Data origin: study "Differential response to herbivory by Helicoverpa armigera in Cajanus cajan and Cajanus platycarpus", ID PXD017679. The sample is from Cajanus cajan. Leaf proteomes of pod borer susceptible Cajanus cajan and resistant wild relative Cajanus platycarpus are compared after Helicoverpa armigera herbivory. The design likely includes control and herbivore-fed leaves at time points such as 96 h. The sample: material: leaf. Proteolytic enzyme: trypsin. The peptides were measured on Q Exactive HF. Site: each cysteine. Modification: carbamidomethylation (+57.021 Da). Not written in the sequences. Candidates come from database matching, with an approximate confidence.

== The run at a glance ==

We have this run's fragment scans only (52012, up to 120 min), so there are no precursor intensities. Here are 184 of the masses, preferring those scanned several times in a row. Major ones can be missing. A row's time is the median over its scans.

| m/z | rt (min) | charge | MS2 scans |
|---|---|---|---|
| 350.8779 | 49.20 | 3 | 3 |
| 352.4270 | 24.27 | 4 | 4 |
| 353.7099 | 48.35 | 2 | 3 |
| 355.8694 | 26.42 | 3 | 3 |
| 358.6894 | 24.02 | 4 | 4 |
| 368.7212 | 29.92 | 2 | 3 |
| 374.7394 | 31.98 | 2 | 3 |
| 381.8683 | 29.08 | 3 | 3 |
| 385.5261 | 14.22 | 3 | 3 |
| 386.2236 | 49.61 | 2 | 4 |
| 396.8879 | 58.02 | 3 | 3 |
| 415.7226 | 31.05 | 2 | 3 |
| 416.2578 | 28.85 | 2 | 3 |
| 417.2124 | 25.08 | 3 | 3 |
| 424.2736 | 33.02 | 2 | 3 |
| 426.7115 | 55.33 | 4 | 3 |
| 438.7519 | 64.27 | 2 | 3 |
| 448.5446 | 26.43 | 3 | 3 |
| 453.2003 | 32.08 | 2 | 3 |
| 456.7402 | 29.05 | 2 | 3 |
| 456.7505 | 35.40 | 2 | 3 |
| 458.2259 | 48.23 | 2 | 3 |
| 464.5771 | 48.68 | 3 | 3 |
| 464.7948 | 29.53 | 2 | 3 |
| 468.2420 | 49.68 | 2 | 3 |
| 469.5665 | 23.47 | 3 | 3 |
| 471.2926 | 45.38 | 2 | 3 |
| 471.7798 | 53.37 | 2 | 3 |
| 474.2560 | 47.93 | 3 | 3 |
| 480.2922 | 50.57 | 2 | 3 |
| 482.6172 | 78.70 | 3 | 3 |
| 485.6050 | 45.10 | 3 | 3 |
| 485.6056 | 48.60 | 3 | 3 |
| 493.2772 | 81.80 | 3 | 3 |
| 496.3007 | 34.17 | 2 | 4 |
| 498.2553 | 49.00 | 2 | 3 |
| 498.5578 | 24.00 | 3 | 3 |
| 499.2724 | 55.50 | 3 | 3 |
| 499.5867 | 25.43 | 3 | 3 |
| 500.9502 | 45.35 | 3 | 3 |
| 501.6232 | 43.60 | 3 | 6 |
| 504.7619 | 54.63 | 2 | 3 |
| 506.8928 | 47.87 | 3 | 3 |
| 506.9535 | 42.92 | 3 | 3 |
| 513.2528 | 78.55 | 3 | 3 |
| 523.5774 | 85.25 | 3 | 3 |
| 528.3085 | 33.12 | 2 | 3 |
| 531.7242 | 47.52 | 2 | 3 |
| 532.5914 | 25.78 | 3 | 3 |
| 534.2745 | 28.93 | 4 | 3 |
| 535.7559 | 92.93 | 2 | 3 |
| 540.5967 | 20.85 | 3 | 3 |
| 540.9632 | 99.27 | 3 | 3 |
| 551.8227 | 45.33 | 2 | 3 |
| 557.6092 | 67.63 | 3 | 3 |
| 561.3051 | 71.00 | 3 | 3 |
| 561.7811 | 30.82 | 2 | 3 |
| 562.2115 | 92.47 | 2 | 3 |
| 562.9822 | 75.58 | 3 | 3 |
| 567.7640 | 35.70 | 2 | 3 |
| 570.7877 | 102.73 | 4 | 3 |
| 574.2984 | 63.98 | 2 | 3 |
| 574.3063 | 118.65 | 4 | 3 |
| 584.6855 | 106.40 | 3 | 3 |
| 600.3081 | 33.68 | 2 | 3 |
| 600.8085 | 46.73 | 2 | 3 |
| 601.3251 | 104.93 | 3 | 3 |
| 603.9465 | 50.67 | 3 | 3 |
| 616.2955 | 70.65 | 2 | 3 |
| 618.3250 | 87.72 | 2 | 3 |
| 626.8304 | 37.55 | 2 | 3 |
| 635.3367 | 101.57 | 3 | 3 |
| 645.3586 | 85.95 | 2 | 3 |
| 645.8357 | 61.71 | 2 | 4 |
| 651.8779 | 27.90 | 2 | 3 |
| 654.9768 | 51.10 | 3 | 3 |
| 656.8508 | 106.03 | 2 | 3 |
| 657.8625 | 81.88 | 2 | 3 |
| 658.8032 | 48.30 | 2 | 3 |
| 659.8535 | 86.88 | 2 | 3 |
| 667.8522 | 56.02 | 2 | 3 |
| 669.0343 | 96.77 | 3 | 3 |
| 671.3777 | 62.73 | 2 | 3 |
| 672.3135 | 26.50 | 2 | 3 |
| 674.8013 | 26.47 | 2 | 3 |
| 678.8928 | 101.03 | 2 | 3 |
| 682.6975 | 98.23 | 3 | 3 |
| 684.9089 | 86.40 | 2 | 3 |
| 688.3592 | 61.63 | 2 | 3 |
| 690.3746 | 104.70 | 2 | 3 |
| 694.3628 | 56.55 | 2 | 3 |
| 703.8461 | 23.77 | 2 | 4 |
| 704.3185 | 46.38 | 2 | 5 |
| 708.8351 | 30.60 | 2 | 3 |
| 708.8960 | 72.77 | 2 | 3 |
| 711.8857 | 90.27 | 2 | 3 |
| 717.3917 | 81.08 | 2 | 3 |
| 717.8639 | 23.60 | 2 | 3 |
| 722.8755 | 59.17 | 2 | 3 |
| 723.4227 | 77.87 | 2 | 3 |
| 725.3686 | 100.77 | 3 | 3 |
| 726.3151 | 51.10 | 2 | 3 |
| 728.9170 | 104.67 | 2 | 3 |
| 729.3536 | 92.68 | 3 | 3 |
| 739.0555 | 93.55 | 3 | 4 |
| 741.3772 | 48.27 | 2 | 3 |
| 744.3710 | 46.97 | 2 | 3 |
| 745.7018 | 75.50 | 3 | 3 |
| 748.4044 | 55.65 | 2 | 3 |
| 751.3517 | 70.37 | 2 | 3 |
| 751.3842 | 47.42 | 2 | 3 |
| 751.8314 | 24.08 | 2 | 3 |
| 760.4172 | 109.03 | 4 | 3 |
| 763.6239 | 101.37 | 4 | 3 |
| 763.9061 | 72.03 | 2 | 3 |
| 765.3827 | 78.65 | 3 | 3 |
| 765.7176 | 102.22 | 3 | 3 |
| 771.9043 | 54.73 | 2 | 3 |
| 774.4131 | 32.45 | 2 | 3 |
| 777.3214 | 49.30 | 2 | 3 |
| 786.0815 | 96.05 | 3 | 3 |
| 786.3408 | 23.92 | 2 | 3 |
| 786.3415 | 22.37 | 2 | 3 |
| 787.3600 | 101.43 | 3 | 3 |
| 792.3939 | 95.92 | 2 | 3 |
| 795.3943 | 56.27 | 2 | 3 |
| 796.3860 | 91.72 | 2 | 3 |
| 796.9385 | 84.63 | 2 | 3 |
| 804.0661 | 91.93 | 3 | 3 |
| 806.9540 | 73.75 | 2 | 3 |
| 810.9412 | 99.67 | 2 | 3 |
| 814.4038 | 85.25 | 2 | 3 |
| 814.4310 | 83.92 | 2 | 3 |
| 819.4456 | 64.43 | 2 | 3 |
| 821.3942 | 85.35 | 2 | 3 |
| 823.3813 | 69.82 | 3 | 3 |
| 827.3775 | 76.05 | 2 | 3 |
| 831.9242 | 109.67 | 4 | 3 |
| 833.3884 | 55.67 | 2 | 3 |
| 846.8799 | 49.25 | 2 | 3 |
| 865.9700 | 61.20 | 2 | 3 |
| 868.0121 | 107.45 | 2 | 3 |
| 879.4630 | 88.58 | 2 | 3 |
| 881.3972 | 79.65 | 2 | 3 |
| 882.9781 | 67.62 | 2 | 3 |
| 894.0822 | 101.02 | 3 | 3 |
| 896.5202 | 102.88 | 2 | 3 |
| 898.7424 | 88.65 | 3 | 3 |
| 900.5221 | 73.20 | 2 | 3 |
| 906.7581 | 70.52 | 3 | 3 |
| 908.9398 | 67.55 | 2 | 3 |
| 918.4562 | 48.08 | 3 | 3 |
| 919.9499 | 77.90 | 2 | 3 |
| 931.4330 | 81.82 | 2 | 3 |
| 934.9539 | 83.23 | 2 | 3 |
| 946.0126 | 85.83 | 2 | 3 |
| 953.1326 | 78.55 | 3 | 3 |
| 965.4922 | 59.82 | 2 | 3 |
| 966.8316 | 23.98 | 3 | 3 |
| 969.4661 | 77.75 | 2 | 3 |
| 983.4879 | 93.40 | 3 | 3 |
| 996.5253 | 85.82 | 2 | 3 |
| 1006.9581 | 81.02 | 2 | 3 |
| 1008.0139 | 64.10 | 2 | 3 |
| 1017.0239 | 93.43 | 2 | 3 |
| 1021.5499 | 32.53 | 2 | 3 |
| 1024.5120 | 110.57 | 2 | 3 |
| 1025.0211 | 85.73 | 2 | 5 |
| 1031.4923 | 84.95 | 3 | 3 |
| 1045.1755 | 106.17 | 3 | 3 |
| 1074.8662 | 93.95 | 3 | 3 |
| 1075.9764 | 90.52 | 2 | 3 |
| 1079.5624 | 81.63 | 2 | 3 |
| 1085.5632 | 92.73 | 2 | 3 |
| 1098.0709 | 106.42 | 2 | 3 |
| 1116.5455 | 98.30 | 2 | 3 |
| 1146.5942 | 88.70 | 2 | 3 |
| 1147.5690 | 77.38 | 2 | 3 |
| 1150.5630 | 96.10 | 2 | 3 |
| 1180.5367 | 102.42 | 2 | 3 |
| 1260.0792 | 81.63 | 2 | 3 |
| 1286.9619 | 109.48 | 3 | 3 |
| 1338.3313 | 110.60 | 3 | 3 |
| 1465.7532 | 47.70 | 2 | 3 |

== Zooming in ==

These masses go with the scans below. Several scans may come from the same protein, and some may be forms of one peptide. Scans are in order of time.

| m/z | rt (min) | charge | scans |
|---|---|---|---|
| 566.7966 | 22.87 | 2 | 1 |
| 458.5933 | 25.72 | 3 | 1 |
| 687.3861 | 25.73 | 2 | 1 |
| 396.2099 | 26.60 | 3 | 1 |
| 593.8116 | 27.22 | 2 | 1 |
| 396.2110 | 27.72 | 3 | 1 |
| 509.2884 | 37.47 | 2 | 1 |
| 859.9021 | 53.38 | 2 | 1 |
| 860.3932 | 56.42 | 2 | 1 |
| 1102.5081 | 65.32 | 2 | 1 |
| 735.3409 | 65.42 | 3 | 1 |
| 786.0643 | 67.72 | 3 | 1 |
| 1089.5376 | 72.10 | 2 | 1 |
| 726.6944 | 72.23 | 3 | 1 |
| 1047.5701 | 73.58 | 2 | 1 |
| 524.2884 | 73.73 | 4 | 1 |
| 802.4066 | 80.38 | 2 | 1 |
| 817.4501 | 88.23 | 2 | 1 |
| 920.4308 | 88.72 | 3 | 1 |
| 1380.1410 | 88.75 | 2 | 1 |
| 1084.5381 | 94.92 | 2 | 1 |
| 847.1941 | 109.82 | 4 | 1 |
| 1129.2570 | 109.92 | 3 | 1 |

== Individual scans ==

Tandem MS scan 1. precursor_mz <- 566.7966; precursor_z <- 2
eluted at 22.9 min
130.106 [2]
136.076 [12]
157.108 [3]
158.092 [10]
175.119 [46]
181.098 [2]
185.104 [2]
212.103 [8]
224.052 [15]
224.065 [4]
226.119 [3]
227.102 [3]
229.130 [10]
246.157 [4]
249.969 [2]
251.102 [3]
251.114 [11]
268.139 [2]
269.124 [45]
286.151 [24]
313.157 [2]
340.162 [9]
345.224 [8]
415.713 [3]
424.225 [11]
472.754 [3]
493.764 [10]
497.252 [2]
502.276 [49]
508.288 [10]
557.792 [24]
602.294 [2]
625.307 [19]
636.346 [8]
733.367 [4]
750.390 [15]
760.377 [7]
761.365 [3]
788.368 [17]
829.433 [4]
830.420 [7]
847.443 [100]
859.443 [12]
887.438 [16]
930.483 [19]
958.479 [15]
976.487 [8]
Matched peaks:
- y1, 175.119
- y2, 246.157
- y3, 345.224
- y4, 508.288
- y5, 636.346
- y6, 750.390
- y7, 847.443
- y7++, 424.225
- y8++, 502.276
- b2, 286.151
- b4, 497.252
- b5, 625.307
- b5++, 313.157
- b6, 788.368
- b7, 887.438
- b8, 958.479
- y1-H2O, 157.108
- y1-NH3, 158.092
- y2-NH3, 229.130
- y6-NH3, 733.367
- y7-NH3, 830.420
- y7-NH3++, 415.713
- y8-NH3++, 493.764
- b2-H2O, 268.139
- b2-NH3, 269.124
- a6, 760.377
- a7, 859.443
- a8, 930.483
- precursor-H2O++, 557.792
- int PN, 212.103
- int PNQ, 340.162
- int PNQYV, 602.294
- immonium Y, 136.076
Likeliest peptide: ERPNQYVAR [confident, 99%]
Source protein: NAD(P)-binding domain-containing protein (KK1_033582, A0A151RQS3)

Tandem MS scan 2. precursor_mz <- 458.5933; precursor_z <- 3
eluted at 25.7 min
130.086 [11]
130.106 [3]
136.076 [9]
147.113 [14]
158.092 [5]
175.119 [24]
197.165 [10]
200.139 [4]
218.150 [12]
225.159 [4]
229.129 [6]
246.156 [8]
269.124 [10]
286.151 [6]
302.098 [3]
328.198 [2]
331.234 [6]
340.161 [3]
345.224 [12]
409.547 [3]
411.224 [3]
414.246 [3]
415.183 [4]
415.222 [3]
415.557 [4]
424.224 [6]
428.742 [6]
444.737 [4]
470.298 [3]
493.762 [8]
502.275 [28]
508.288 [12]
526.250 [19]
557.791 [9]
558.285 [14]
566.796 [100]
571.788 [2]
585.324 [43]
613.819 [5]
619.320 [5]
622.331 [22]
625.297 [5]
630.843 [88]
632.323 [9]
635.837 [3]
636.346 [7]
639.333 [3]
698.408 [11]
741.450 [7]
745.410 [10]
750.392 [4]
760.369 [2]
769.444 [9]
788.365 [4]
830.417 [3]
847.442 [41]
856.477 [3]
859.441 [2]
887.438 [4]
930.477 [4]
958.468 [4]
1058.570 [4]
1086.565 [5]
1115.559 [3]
Relative to scan 1, this peptide measures about 241.18 Da heavier. Shared peaks include scan 1's y2, y3, y4, y5, y6, y7, y7++ and y8++.
Matched peaks:
- y1, 175.119
- y2, 246.156
- y3, 345.224
- y4, 508.288
- y5, 636.346
- y6, 750.392
- y7, 847.442
- y7++, 424.224
- y8++, 502.275
- y9++, 566.796
- y10++, 630.843
- y1-NH3, 158.092
- y2-NH3, 229.129
- y3-NH3, 328.198
- y5-NH3, 619.320
- y7-NH3, 830.417
- y8-NH3++, 493.762
- y9-NH3, 1115.559
- y9-H2O++, 557.791
- y9-NH3++, 558.285
- y10-NH3++, 622.331
- b2-NH3, 225.159
- int ER, 286.151
- int PNQ, 340.161
- int KER, 414.246
- immonium Y, 136.076
Likeliest peptide: LKERPNQYVAR [confident, 99%]
Source protein: NAD(P)-binding domain-containing protein (KK1_033582, A0A151RQS3)

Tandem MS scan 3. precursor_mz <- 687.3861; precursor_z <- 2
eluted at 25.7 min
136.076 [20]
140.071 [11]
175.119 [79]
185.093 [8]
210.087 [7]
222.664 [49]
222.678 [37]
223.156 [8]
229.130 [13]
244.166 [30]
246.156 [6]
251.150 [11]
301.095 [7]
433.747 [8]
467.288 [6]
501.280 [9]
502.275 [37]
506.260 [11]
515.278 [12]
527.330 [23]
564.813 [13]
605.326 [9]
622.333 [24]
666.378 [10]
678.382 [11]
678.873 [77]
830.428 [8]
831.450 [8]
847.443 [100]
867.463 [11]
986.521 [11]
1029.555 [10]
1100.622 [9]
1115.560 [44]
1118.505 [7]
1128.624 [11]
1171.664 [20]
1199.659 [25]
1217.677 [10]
Same neutral mass as scan 2, in a different charge state and at about the same time. Recurring here: that scan's y1, y2, y7 and y8++.
Matched peaks:
- y1, 175.119
- y2, 246.156
- y7, 847.443
- y8++, 502.275
- b4, 527.330
- b7++, 433.747
- b8, 1029.555
- b8++, 515.278
- b9, 1128.624
- b9++, 564.813
- b10, 1199.659
- y2-NH3, 229.130
- y8-NH3, 986.521
- y9-NH3, 1115.560
- y10-NH3++, 622.333
- a9, 1100.622
- a10, 1171.664
- precursor-H2O++, 678.382
- precursor-NH3++, 678.873
- immonium Y, 136.076
Likeliest peptide: LKERPNQYVAR [confident, 99%]
Source protein: NAD(P)-binding domain-containing protein (KK1_033582, A0A151RQS3)

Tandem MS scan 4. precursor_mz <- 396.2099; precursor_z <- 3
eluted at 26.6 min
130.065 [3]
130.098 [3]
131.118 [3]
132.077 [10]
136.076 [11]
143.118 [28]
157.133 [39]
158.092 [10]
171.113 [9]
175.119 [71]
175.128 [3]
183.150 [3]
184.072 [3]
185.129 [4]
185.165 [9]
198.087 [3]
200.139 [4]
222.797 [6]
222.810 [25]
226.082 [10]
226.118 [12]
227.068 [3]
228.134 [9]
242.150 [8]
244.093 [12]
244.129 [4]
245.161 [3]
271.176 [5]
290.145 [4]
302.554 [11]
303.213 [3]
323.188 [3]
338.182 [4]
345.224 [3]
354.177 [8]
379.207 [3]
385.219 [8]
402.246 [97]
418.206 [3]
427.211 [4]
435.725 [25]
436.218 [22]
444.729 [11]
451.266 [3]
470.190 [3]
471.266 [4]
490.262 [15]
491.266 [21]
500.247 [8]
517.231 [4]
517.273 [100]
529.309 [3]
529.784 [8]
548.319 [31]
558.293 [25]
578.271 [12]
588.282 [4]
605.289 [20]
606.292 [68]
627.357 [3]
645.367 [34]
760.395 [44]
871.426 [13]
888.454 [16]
Matched peaks:
- y1, 175.119
- y3, 345.224
- y4, 402.246
- y5, 517.273
- y6, 645.367
- y6++, 323.188
- y7, 760.395
- y8, 888.454
- y8++, 444.729
- y10++, 529.784
- y11++, 558.293
- y2-NH3, 271.176
- y4-NH3, 385.219
- y5-NH3, 500.247
- y6-H2O, 627.357
- y8-NH3, 871.426
- y8-H2O++, 435.725
- y8-NH3++, 436.218
- a3, 158.092
- int GL-CO, 143.118
- int GL, 171.113
- int GGL, 228.134
- int LQ, 242.150
- int QD, 244.093
- int DK, 244.129
Likeliest peptide: AGGLQDKDGGLR [confident, 99%]
Source protein: NAD(P)-binding domain-containing protein (KK1_033582, A0A151RQS3)

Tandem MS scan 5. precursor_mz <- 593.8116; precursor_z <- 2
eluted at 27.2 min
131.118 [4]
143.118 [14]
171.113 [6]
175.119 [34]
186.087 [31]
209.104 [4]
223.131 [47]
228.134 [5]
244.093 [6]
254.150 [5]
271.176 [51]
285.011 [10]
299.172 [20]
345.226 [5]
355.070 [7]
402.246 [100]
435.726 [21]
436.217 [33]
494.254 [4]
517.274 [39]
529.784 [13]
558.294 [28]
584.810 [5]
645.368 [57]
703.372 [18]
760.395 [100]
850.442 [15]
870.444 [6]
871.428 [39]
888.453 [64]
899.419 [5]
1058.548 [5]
The same neutral mass as scan 4, in a different charge state. Shared peaks include scan 4's y3, y4, y5, y6, y7, y8, y10++ and y11++.
Matched peaks:
- y1, 175.119
- y3, 345.226
- y4, 402.246
- y5, 517.274
- y6, 645.368
- y7, 760.395
- y8, 888.453
- y10++, 529.784
- y11++, 558.294
- b3, 186.087
- b4, 299.172
- b10, 899.419
- y2-NH3, 271.176
- y8-H2O, 870.444
- y8-NH3, 871.428
- y8-H2O++, 435.726
- y8-NH3++, 436.217
- precursor-H2O++, 584.810
- int GL-CO, 143.118
- int GL, 171.113
- int GGL, 228.134
- int QD, 244.093
Likeliest peptide: AGGLQDKDGGLR [confident, 99%]
Source protein: NAD(P)-binding domain-containing protein (KK1_033582, A0A151RQS3)

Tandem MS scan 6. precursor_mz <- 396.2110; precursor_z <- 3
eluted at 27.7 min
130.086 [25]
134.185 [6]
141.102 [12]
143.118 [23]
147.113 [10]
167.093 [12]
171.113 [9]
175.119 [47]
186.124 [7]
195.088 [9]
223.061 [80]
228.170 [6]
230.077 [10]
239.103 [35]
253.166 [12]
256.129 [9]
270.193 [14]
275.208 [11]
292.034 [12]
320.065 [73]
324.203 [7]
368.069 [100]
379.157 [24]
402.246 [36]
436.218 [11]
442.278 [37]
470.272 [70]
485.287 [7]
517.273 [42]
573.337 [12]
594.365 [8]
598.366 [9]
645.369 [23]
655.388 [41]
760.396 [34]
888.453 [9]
Same neutral mass as scan 5, at another charge. Recurring here: that scan's y1, y4, y5, y6, y7 and y8.
Matched peaks:
- y1, 175.119
- y4, 402.246
- y5, 517.273
- y6, 645.369
- y7, 760.396
- y8, 888.453
- y2-H2O, 270.193
- y8-NH3++, 436.218
- int DGG, 230.077
Likeliest peptide: AGGLQDKDGGLR [confident, 99%]
Source protein: NAD(P)-binding domain-containing protein (KK1_033582, A0A151RQS3)

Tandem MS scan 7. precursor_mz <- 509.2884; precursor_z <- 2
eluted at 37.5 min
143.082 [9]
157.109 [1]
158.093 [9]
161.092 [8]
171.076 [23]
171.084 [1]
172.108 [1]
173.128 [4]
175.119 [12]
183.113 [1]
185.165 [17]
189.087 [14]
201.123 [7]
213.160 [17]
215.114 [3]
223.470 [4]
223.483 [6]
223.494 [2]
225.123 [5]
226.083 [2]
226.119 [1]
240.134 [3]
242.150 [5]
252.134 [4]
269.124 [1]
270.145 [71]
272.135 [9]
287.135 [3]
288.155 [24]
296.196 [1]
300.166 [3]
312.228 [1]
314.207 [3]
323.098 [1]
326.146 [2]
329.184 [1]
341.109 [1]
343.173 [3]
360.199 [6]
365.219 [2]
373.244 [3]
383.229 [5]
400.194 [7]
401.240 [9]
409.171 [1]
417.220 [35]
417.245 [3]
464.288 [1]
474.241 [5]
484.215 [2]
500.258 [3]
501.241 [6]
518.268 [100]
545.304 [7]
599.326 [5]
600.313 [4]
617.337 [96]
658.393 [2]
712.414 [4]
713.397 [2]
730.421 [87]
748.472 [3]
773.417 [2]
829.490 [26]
Matched peaks:
- y1, 175.119
- y4, 360.199
- y5, 417.220
- y6, 518.268
- y7, 617.337
- y8, 730.421
- y9, 829.490
- b2, 189.087
- b3, 288.155
- b4, 401.240
- y1-H2O, 157.109
- y1-NH3, 158.093
- y2-NH3, 215.114
- y3-NH3, 272.135
- y4-NH3, 343.173
- y5-NH3, 400.194
- y6-H2O, 500.258
- y6-NH3, 501.241
- y7-H2O, 599.326
- y7-NH3, 600.313
- y7-H2O++, 300.166
- y8-H2O, 712.414
- y8-NH3, 713.397
- b2-H2O, 171.076
- b3-H2O, 270.145
- b4-H2O, 383.229
- a2, 161.092
- a4, 373.244
- int TV-CO, 173.128
- int TV-H2O, 183.113
- int VL-CO, 185.165
- int TV, 201.123
- int VL, 213.160
- int TGAG, 287.135
- int TVL-H2O, 296.196
- int VLV, 312.228
- int TVL, 314.207
- int VTGA, 329.184
Likeliest peptide: STVLVTGAGGR [confident, 99%]
Source protein: NAD(P)-binding domain-containing protein (KK1_033582, A0A151RQS3)

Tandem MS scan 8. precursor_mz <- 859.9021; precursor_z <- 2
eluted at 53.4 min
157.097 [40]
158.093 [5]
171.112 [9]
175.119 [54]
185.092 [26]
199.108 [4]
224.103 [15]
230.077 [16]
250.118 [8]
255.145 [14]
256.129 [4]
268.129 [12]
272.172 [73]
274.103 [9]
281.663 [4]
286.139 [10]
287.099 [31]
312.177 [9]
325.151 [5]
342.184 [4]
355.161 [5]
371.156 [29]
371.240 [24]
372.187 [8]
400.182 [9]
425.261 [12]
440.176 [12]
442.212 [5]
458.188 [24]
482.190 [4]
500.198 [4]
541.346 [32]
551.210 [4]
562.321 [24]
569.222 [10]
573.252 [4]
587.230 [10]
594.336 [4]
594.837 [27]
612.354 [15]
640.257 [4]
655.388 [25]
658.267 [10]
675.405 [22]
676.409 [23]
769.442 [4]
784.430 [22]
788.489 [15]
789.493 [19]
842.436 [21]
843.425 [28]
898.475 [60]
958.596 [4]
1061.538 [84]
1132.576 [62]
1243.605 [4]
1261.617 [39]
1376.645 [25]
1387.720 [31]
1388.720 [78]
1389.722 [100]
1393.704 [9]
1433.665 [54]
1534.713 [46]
Matched peaks:
- y1, 175.119
- y2, 272.172
- y3, 371.240
- y5, 541.346
- y6, 655.388
- y7, 784.430
- y8, 898.475
- y9, 1061.538
- y10, 1132.576
- y11, 1261.617
- y12, 1376.645
- y13, 1433.665
- y14, 1534.713
- b2, 185.092
- b3, 286.139
- b5, 458.188
- b6, 587.230
- b7, 658.267
- y1-NH3, 158.093
- y2-NH3, 255.145
- y11-H2O, 1243.605
- b3-H2O, 268.129
- b4-H2O, 325.151
- b5-H2O, 440.176
- b6-H2O, 569.222
- b7-H2O, 640.257
- a2, 157.097
- int GL, 171.112
- int PT, 199.108
- int PTG, 256.129
- int TGD, 274.103
- int PTGD, 371.156
- int PTGDE, 500.198
Likeliest peptide: SPTGDEAYNENGLVPR [confident, 99%]
Source protein: Delta-aminolevulinic acid dehydratase (KK1_003184, A0A151SQ66)

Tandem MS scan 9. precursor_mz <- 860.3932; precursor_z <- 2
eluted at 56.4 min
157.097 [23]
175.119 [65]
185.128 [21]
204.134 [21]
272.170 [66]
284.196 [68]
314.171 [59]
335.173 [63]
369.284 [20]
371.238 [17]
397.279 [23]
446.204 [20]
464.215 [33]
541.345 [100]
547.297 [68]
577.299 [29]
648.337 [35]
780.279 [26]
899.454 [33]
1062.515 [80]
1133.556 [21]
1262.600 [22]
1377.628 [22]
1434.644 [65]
Against scan 8, this peptide measures about 0.98 Da heavier. Shared peaks include that scan's y1, y2, y3 and y5. Shifted by that mass: scan 8's y8 to 899.454, y9 to 1062.515, y10 to 1133.556, y11 to 1262.600, y12 to 1377.628.
Matched peaks:
- y1, 175.119
- y2, 272.170
- y3, 371.238
- y5, 541.345
- y8, 899.454
- y9, 1062.515
- y10, 1133.556
- y11, 1262.600
- y12, 1377.628
- y13, 1434.644
- a2, 157.097
Likeliest peptide: SPTGDEAYNEN(deam)GLVPR [probable, 95%]
Source protein: Delta-aminolevulinic acid dehydratase (KK1_003184, A0A151SQ66)

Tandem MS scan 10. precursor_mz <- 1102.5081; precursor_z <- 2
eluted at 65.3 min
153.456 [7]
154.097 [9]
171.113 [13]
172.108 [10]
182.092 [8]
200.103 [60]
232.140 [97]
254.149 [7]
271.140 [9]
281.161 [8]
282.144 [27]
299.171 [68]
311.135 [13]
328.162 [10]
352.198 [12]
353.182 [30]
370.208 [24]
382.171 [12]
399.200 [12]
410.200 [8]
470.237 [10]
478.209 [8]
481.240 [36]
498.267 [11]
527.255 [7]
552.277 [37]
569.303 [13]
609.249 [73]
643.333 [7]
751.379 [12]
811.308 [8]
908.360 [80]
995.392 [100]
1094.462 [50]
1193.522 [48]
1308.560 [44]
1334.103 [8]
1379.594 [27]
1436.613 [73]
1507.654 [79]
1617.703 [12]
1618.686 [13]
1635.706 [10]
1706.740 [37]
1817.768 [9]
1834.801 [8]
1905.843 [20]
Matched peaks:
- y2, 232.140
- y4, 478.209
- y5, 609.249
- y7, 811.308
- y8, 908.360
- y9, 995.392
- y10, 1094.462
- y11, 1193.522
- y12, 1308.560
- y13, 1379.594
- y14, 1436.613
- y15, 1507.654
- y16, 1635.706
- y17, 1706.740
- y18, 1834.801
- y19, 1905.843
- b2, 200.103
- b3, 299.171
- b4, 370.208
- b5, 498.267
- b6, 569.303
- y16-H2O, 1617.703
- y16-NH3, 1618.686
- y18-NH3, 1817.768
- b2-H2O, 182.092
- b3-H2O, 281.161
- b3-NH3, 282.144
- b4-H2O, 352.198
- b4-NH3, 353.182
- b5-NH3, 481.240
- b6-NH3, 552.277
- b8-NH3, 751.379
- a2, 172.108
- int AV, 171.113
- int AQA, 271.140
- int QAQ, 328.162
- int AQAQ, 399.200
Likeliest peptide: QAVAQAQAGADVVSPSDMMDGR [confident, 99%]
Source protein: Delta-aminolevulinic acid dehydratase (KK1_003184, A0A151SQ66)

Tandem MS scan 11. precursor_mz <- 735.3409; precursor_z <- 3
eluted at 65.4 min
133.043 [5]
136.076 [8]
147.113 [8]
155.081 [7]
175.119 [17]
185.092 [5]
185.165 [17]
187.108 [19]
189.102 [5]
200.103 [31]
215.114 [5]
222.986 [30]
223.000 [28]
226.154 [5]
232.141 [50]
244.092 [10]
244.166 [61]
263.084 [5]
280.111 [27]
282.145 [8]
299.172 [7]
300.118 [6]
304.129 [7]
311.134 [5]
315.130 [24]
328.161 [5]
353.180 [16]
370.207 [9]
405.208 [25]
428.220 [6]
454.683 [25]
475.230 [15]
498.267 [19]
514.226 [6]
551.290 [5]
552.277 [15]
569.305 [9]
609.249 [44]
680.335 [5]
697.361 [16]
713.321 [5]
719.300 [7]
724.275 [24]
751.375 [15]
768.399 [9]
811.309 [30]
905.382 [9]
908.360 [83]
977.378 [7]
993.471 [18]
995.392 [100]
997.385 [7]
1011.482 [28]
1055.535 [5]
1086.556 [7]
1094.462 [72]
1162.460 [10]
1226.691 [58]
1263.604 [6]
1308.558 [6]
The same neutral mass as scan 10, at another charge and at about the same time. Recurring here: scan 10's b6, y2, y5, y7, y8, y9, y10 and y12.
Matched peaks:
- y1, 175.119
- y2, 232.141
- y5, 609.249
- y6, 724.275
- y7, 811.309
- y8, 908.360
- y8++, 454.683
- y9, 995.392
- y10, 1094.462
- y12, 1308.558
- b2, 200.103
- b3, 299.172
- b4, 370.207
- b5, 498.267
- b6, 569.305
- b7, 697.361
- b8, 768.399
- b11, 1011.482
- y2-NH3, 215.114
- y9-H2O, 977.378
- b3-NH3, 282.145
- b4-NH3, 353.180
- b6-H2O, 551.290
- b6-NH3, 552.277
- b7-NH3, 680.335
- b8-NH3, 751.375
- b11-H2O, 993.471
- int SP, 185.092
- int VS, 187.108
- int GAD, 244.092
- int PSD, 300.118
- int AGAD, 315.130
- int QAQ, 328.161
Likeliest peptide: QAVAQAQAGADVVSPSDMMDGR [confident, 99%]
Source protein: Delta-aminolevulinic acid dehydratase (KK1_003184, A0A151SQ66)

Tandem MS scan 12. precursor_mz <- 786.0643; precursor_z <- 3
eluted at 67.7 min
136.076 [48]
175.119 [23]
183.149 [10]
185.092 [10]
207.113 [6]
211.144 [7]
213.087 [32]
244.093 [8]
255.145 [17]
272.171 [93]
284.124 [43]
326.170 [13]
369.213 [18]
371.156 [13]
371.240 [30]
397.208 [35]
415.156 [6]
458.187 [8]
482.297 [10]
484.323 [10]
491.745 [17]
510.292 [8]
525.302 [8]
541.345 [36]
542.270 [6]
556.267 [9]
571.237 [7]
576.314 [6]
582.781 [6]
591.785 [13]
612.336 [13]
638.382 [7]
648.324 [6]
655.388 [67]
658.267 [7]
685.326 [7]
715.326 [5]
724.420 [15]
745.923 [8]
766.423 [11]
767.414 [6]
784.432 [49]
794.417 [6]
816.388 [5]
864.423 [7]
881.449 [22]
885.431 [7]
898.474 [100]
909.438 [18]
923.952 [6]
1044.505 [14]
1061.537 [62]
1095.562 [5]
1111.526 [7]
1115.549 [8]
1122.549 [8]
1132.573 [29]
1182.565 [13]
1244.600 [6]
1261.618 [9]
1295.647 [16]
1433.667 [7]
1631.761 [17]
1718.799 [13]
Against scan 8, this peptide measures about 637.38 Da heavier. The peaks in common include that scan's y5, y6, y7, y8, y9, y10, y11 and y13. Moved by the same mass: that scan's b5 to 1095.562 (b11 here), b7 to 1295.647 (b13 here).
Matched peaks:
- y1, 175.119
- y2, 272.171
- y3, 371.240
- y4, 484.323
- y5, 541.345
- y6, 655.388
- y7, 784.432
- y8, 898.474
- y9, 1061.537
- y10, 1132.573
- y11, 1261.618
- y13, 1433.667
- y15, 1631.761
- y15++, 816.388
- y16, 1718.799
- y17++, 923.952
- b2, 211.144
- b3, 326.170
- b4, 397.208
- b5, 510.292
- b6, 638.382
- b11, 1095.562
- b13, 1295.647
- b13++, 648.324
- y2-NH3, 255.145
- y7-H2O, 766.423
- y8-NH3, 881.449
- y9-NH3, 1044.505
- y10-NH3, 1115.549
- y11-NH3, 1244.600
- a2, 183.149
- a4, 369.213
- a5, 482.297
- int SP, 185.092
- int PD, 213.087
- int NE, 244.093
- int PDA, 284.124
- int PTGD, 371.156
- int NENG, 415.156
- int PDALK, 525.302
- int PTGDEA, 571.237
- int PDALKS, 612.336
- immonium Y, 136.076
Likeliest peptide: IPDALKSPTGDEAYNENGLVPR [confident, 99%]
Source protein: Delta-aminolevulinic acid dehydratase (KK1_003184, A0A151SQ66)

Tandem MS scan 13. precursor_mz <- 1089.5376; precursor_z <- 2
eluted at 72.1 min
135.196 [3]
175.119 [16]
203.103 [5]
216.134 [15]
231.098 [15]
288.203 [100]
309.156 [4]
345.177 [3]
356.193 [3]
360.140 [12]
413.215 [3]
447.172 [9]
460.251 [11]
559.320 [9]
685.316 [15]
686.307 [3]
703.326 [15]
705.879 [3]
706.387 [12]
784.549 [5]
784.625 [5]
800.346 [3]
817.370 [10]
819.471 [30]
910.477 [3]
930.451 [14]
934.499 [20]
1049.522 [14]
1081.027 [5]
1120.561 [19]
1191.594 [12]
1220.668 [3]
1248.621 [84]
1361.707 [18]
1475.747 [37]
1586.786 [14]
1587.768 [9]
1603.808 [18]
Matched peaks: nothing assigned
Likeliest peptide: no peptide assigned

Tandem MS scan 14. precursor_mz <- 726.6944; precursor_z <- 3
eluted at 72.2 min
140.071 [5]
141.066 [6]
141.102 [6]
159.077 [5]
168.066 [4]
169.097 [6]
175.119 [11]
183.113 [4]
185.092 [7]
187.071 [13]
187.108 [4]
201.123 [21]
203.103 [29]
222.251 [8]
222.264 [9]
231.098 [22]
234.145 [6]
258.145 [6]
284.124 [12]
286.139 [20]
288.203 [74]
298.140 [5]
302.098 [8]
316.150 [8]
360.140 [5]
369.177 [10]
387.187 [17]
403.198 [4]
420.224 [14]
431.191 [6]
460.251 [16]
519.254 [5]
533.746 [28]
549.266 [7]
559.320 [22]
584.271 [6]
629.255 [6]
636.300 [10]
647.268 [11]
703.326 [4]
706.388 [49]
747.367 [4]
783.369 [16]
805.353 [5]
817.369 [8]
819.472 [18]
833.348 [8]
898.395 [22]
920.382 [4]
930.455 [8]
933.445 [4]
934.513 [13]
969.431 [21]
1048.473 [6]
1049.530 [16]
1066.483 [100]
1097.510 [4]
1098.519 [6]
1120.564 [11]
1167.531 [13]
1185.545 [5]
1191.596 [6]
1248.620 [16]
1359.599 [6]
Matched peaks: nothing assigned
Likeliest peptide: unknown

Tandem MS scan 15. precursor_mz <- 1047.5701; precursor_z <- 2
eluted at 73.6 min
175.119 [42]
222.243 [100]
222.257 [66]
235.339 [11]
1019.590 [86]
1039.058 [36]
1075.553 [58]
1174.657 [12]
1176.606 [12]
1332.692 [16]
Matched peaks:
- y1, 175.119
- y9, 1019.590
- b9, 1075.553
- b12, 1332.692
- precursor-NH3++, 1039.058
Likeliest peptide: RKAEQYLADSGIPYTIIR [possible, 60%] / another sequence or form [possible, 40%]
Source protein: NAD(P)-binding domain-containing protein (KK1_033582, A0A151RQS3), if the peptide is right

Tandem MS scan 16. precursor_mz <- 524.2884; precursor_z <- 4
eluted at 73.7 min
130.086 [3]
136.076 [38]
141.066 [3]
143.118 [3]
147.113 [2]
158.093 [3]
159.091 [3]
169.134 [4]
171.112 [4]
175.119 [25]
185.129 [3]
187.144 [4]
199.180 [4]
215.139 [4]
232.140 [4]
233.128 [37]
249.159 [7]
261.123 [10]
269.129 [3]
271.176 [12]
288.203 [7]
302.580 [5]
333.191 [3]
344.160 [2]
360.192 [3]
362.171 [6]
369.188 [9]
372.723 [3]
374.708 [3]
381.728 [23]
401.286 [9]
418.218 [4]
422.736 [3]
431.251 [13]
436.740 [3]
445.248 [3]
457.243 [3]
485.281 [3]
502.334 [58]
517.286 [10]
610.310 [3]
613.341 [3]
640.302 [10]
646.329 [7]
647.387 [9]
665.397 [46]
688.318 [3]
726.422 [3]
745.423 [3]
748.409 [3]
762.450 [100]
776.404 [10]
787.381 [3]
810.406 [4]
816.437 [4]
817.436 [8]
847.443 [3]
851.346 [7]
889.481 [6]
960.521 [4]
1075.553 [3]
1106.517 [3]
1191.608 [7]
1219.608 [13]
Matched peaks:
- y1, 175.119
- y2, 288.203
- y3, 401.286
- y4, 502.334
- y5, 665.397
- y6, 762.450
- y6++, 381.728
- b4, 485.281
- b5, 613.341
- b6, 776.404
- b7, 889.481
- b7++, 445.248
- b8, 960.521
- b9, 1075.553
- b11, 1219.608
- b11++, 610.310
- y1-NH3, 158.093
- y2-NH3, 271.176
- y5-H2O, 647.387
- y6-NH3, 745.423
- y6-H2O++, 372.723
- a6, 748.409
- a11, 1191.608
- int GI-CO, 143.118
- int GI, 171.112
- int LA, 185.129
- int TI-CO, 187.144
- int TI, 215.139
- int PY-CO, 233.128
- int PY, 261.123
- int PYT-H2O, 344.160
- int PYT, 362.171
- int KAEQ, 457.243
- immonium Y, 136.076
Likeliest peptide: RKAEQYLADSGIPYTIIR [confident, 99%]
Source protein: NAD(P)-binding domain-containing protein (KK1_033582, A0A151RQS3)

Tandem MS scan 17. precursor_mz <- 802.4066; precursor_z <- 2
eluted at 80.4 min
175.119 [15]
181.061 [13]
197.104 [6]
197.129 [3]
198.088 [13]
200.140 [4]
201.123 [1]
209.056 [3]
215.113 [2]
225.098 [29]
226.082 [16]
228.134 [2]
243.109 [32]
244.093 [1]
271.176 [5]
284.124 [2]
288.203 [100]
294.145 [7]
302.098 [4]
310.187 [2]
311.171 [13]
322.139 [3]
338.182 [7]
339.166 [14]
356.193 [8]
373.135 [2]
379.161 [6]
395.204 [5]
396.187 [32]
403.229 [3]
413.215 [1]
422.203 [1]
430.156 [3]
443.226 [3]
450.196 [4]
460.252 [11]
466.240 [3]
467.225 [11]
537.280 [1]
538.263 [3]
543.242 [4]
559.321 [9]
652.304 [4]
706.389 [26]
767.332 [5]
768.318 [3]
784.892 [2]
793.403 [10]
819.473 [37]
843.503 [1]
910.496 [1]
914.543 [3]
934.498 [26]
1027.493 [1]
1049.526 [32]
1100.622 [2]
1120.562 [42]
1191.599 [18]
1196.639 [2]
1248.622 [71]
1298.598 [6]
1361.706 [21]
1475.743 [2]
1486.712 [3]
Matched peaks: nothing assigned
Likeliest peptide: no confident match

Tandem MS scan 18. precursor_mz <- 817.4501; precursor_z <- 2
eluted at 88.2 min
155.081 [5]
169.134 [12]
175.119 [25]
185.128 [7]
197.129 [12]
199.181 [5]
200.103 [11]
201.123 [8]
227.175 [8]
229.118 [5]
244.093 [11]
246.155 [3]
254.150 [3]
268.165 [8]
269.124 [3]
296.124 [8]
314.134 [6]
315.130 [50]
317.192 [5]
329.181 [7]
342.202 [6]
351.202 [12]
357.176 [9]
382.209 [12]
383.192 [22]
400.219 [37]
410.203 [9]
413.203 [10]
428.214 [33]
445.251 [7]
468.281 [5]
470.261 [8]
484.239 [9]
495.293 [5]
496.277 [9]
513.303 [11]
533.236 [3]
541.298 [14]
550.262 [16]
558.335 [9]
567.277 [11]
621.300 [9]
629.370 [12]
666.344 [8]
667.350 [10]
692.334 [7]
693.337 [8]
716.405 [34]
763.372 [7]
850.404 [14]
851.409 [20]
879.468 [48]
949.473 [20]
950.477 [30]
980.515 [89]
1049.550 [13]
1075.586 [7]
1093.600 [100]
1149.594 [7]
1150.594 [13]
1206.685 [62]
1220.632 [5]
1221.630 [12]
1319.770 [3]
Matched peaks:
- y1, 175.119
- y2, 246.155
- y3, 317.192
- y4, 445.251
- y5, 558.335
- y6, 629.370
- y7, 716.405
- y8, 879.468
- y9, 980.515
- y10, 1093.600
- y11, 1206.685
- y12, 1319.770
- b3, 200.103
- b4, 315.130
- b5, 428.214
- b6, 541.298
- y10-H2O, 1075.586
- b5-H2O, 410.203
- a5, 400.219
- a6, 513.303
- int AL, 185.128
- int II-CO, 199.181
- int DI-CO, 201.123
- int II, 227.175
- int DI, 229.118
- int GAD, 244.093
- int DII, 342.202
- int GADI, 357.176
Likeliest peptide: AGADIILTYSALQAAR [confident, 99%]
Source protein: Delta-aminolevulinic acid dehydratase (KK1_003184, A0A151SQ66)

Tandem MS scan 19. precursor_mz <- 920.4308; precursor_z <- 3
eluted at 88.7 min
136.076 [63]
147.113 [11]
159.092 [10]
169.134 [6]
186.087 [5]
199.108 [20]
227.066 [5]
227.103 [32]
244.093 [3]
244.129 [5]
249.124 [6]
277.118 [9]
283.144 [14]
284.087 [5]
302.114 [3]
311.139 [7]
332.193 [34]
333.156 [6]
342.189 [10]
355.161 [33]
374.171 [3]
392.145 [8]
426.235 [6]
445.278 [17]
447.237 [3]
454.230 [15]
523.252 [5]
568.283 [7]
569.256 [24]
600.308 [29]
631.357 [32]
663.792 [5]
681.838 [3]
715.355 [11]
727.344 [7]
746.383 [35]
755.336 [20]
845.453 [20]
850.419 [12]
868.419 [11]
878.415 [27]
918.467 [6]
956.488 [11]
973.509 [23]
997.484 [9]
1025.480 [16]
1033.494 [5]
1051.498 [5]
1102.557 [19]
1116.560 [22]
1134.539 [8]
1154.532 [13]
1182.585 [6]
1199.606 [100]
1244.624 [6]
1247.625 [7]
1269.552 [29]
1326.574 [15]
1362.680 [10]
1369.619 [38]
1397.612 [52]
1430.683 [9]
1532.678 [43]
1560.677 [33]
Matched peaks:
- y1, 147.113
- y3, 332.193
- y4, 445.278
- y5, 631.357
- y6, 746.383
- y7, 845.453
- y8, 973.509
- y9, 1102.557
- y10, 1199.606
- y10++, 600.308
- y11, 1362.680
- y11++, 681.838
- b2, 186.087
- b3, 342.189
- b5, 568.283
- b6, 715.355
- b7, 878.415
- b8, 1025.480
- b9, 1154.532
- b10, 1269.552
- b11, 1326.574
- b11++, 663.792
- b12, 1397.612
- b13, 1560.677
- y8-NH3, 956.488
- y10-NH3, 1182.585
- b9-NH3++, 569.256
- a7, 850.419
- a8, 997.484
- a12, 1369.619
- a13, 1532.678
- int PE-CO, 199.108
- int PE, 227.103
- int DGA, 244.093
- int EF-CO, 249.124
- int EF, 277.118
- int FY-CO, 283.144
- int DW, 302.114
- int FY, 311.139
- int PEQ, 355.161
- int PEF, 374.171
- int FED, 392.145
- int PEQV, 454.230
- int PEQVDW, 755.336
- immonium Y, 136.076
- immonium W, 159.092
Likeliest peptide: GQRPEFYFEDGAYPEQVDWIGQK [confident, 99%]
Source protein: NAD(P)-binding domain-containing protein (KK1_033582, A0A151RQS3)

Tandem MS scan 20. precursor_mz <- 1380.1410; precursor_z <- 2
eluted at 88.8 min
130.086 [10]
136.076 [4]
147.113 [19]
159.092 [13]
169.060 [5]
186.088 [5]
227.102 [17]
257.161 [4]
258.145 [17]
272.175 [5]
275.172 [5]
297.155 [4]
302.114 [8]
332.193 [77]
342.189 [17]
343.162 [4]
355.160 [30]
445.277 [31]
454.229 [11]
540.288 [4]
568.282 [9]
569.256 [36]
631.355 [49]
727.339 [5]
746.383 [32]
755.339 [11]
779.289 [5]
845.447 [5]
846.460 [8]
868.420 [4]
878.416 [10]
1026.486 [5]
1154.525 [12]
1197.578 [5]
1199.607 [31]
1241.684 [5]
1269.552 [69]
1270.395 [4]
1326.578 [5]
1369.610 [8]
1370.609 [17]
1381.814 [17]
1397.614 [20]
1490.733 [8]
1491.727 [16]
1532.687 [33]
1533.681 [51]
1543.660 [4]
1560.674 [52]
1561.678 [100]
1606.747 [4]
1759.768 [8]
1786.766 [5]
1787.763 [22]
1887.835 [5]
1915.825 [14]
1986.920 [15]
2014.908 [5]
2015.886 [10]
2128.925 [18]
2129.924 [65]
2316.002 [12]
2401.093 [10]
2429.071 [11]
The same neutral mass as scan 19, in a different charge state and at about the same time. Shared peaks include scan 19's b13, y1, y3, y4, y5, y6, y7 and y10.
Matched peaks:
- y1, 147.113
- y2, 275.172
- y3, 332.193
- y4, 445.277
- y5, 631.355
- y6, 746.383
- y7, 845.447
- y10, 1199.607
- y13, 1490.733
- b2, 186.088
- b3, 342.189
- b5, 568.282
- b7, 878.416
- b9, 1154.525
- b10, 1269.552
- b11, 1326.578
- b12, 1397.614
- b13, 1560.674
- b15, 1786.766
- b18, 2128.925
- y1-NH3, 130.086
- y2-H2O, 257.161
- y2-NH3, 258.145
- b2-NH3, 169.060
- b13-NH3, 1543.660
- a5, 540.288
- a12, 1369.610
- a13, 1532.687
- int PE, 227.102
- int DW, 302.114
- int QVD, 343.162
- int PEQ, 355.160
- int PEQV, 454.229
- int PEQVD, 569.256
- int PEQVDW, 755.339
- immonium Y, 136.076
- immonium W, 159.092
- a13 isotope, 1533.681
Likeliest peptide: GQRPEFYFEDGAYPEQVDWIGQK [confident, 99%]
Source protein: NAD(P)-binding domain-containing protein (KK1_033582, A0A151RQS3)

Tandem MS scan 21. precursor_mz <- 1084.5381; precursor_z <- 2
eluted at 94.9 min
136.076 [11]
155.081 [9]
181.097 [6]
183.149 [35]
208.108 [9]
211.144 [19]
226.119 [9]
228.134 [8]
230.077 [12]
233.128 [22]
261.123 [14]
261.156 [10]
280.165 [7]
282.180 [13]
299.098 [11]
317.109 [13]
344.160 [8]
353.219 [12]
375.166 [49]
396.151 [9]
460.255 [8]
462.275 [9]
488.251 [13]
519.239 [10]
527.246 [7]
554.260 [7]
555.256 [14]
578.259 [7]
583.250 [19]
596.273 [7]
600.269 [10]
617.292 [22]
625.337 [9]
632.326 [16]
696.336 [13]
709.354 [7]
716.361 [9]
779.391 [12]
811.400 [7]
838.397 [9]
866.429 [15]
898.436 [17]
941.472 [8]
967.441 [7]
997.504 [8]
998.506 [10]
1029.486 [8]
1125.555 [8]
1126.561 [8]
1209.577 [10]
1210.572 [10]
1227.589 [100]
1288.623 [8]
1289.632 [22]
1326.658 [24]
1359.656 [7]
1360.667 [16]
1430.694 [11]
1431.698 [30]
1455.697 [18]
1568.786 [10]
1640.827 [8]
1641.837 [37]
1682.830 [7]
Matched peaks:
- y4, 462.275
- y5, 625.337
- y7, 811.400
- y8, 898.436
- y9, 997.504
- y10, 1125.555
- y11, 1288.623
- y12, 1359.656
- y13, 1430.694
- y15, 1640.827
- b2, 230.077
- b3, 317.109
- b5, 527.246
- b3-H2O, 299.098
- b4-H2O, 396.151
- immonium Y, 136.076
- y9 isotope, 998.506
- y10 isotope, 1126.561
- y11 isotope, 1289.632
- y12 isotope, 1360.667
- y13 isotope, 1431.698
- y15 isotope, 1641.837
Likeliest peptide: DNSPLPIAAYQVSGEYAMIK isolated at M+1 [confident, 98%]
Source protein: Delta-aminolevulinic acid dehydratase (KK1_003184, A0A151SQ66)
Apparently also in the isolation window: GPAPYNLEVPTYTFLDENK (2+), giving b2 155.081, b3 226.119, y2 261.156, y7 866.429, b9 941.472, y8 1029.486, y10 1227.589, y11 1326.658, y12 1455.697, y13 1568.786, y14 1682.830

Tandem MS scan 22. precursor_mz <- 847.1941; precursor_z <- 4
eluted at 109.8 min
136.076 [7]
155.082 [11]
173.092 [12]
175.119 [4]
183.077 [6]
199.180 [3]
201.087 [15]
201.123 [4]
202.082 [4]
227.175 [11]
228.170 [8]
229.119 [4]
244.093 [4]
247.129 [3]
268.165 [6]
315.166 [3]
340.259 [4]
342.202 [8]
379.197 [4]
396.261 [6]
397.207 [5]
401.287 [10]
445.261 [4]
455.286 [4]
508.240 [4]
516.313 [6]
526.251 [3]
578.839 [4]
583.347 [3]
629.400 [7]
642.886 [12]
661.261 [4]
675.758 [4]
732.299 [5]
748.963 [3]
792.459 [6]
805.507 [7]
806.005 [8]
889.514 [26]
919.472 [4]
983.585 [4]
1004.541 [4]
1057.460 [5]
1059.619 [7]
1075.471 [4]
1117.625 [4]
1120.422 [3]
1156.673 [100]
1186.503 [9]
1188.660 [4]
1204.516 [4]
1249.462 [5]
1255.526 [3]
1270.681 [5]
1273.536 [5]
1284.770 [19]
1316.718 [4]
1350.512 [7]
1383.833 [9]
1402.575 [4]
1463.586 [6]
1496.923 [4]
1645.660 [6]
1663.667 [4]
Matched peaks:
- y1, 175.119
- y3, 401.287
- y4, 516.313
- y5, 629.400
- y6, 792.459
- y7, 889.514
- y7++, 445.261
- y9, 1059.619
- y10, 1156.673
- y10++, 578.839
- y11, 1284.770
- y11++, 642.886
- y12, 1383.833
- y13, 1496.923
- y13++, 748.963
- y14++, 805.507
- y18++, 983.585
- b2, 201.087
- b9, 1075.471
- b10, 1204.516
- b15, 1663.667
- b2-H2O, 183.077
- b4-H2O, 397.207
- b5-H2O, 526.251
- b9-H2O, 1057.460
- b10-H2O, 1186.503
- b11-H2O, 1273.536
- b12-H2O, 1402.575
- b15-H2O, 1645.660
- a2, 173.092
- int PG, 155.082
- int IL-CO, 199.180
- int DI-CO, 201.123
- int IL, 227.175
- int VK, 228.170
- int DI, 229.119
- int GAD, 244.093
- int PGL, 268.165
- int ILL, 340.259
- int DIL, 342.202
- int KPGL, 396.261
- int DILL, 455.286
- immonium Y, 136.076
- y14++ isotope, 806.005
Likeliest peptide: EALTEMREDESEGADILLVKPGLPYLDIIR [confident, 99%]
Source protein: Delta-aminolevulinic acid dehydratase (KK1_003184, A0A151SQ66)

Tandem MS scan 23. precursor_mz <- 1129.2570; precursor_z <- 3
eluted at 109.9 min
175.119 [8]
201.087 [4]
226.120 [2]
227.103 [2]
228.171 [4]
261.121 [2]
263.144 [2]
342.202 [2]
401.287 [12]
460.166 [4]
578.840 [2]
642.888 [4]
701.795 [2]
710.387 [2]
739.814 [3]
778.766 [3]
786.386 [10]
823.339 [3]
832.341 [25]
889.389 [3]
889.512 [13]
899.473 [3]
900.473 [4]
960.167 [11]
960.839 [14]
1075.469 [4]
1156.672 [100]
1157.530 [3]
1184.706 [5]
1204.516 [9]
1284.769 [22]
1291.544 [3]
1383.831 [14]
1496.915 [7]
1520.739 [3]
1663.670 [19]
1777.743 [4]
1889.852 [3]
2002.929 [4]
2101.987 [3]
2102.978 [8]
The same neutral mass as scan 22, at another charge and at about the same time. The peaks in common include that scan's y3, y7, y10, y10++, y11, y11++, y12 and y13.
Matched peaks:
- y1, 175.119
- y3, 401.287
- y7, 889.512
- y10, 1156.672
- y10++, 578.840
- y11, 1284.769
- y11++, 642.888
- y12, 1383.831
- y13, 1496.915
- b2, 201.087
- b9, 1075.469
- b10, 1204.516
- b11, 1291.544
- b15, 1663.670
- b15++, 832.341
- b17, 1889.852
- b18, 2002.929
- b19, 2101.987
- b12-H2O++, 701.795
- b15-H2O++, 823.339
- int VK, 228.171
- int PY, 261.121
- int DIL, 342.202
Likeliest peptide: EALTEMREDESEGADILLVKPGLPYLDIIR [probable, 90%]
Source protein: Delta-aminolevulinic acid dehydratase (KK1_003184, A0A151SQ66)

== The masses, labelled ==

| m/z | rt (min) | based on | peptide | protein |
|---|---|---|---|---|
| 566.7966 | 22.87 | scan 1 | ERPNQYVAR | NAD(P)-binding domain-containing protein (A0A151RQS3) |
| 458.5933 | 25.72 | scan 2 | LKERPNQYVAR | NAD(P)-binding domain-containing protein (A0A151RQS3) |
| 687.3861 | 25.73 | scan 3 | LKERPNQYVAR | NAD(P)-binding domain-containing protein (A0A151RQS3) |
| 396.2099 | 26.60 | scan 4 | AGGLQDKDGGLR | NAD(P)-binding domain-containing protein (A0A151RQS3) |
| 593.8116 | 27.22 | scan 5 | AGGLQDKDGGLR | NAD(P)-binding domain-containing protein (A0A151RQS3) |
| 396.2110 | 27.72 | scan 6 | AGGLQDKDGGLR | NAD(P)-binding domain-containing protein (A0A151RQS3) |
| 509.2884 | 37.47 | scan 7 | STVLVTGAGGR | NAD(P)-binding domain-containing protein (A0A151RQS3) |
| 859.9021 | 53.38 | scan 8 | SPTGDEAYNENGLVPR | Delta-aminolevulinic acid dehydratase (A0A151SQ66) |
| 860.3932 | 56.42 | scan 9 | SPTGDEAYNEN(deam)GLVPR | Delta-aminolevulinic acid dehydratase (A0A151SQ66) |
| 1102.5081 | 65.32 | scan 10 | QAVAQAQAGADVVSPSDMMDGR | Delta-aminolevulinic acid dehydratase (A0A151SQ66) |
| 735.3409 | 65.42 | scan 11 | QAVAQAQAGADVVSPSDMMDGR | Delta-aminolevulinic acid dehydratase (A0A151SQ66) |
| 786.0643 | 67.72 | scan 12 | IPDALKSPTGDEAYNENGLVPR | Delta-aminolevulinic acid dehydratase (A0A151SQ66) |
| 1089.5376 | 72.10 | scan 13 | unknown | - |
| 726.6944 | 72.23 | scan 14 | unknown | - |
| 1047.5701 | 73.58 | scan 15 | RKAEQYLADSGIPYTIIR (uncertain) | NAD(P)-binding domain-containing protein (A0A151RQS3), if the peptide is right |
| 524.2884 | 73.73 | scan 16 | RKAEQYLADSGIPYTIIR | NAD(P)-binding domain-containing protein (A0A151RQS3) |
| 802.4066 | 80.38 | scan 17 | unknown | - |
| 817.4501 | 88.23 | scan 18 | AGADIILTYSALQAAR | Delta-aminolevulinic acid dehydratase (A0A151SQ66) |
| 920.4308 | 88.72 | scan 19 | GQRPEFYFEDGAYPEQVDWIGQK | NAD(P)-binding domain-containing protein (A0A151RQS3) |
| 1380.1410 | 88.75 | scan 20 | GQRPEFYFEDGAYPEQVDWIGQK | NAD(P)-binding domain-containing protein (A0A151RQS3) |
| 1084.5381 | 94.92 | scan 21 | DNSPLPIAAYQVSGEYAMIK isolated at M+1 | Delta-aminolevulinic acid dehydratase (A0A151SQ66) |
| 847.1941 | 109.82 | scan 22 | EALTEMREDESEGADILLVKPGLPYLDIIR | Delta-aminolevulinic acid dehydratase (A0A151SQ66) |
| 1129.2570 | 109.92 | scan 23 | EALTEMREDESEGADILLVKPGLPYLDIIR | Delta-aminolevulinic acid dehydratase (A0A151SQ66) |

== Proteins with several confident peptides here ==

- Scans 1, 2, 3, 4, 5, 6, 7, 16, 19 and 20: 6 peptides of NAD(P)-binding domain-containing protein (KK1_033582, A0A151RQS3). These scans cover residues 77-87, 96-106, 164-186 and 228-257 of its 325 residues. Scan 15 may belong here too.
- Scans 8, 9, 10, 11, 12, 18, 21, 22 and 23: 6 peptides of Delta-aminolevulinic acid dehydratase (KK1_003184, A0A151SQ66). These scans cover residues 164-185, 235-256, 314-343, 347-366 and 390-405 of its 412 residues.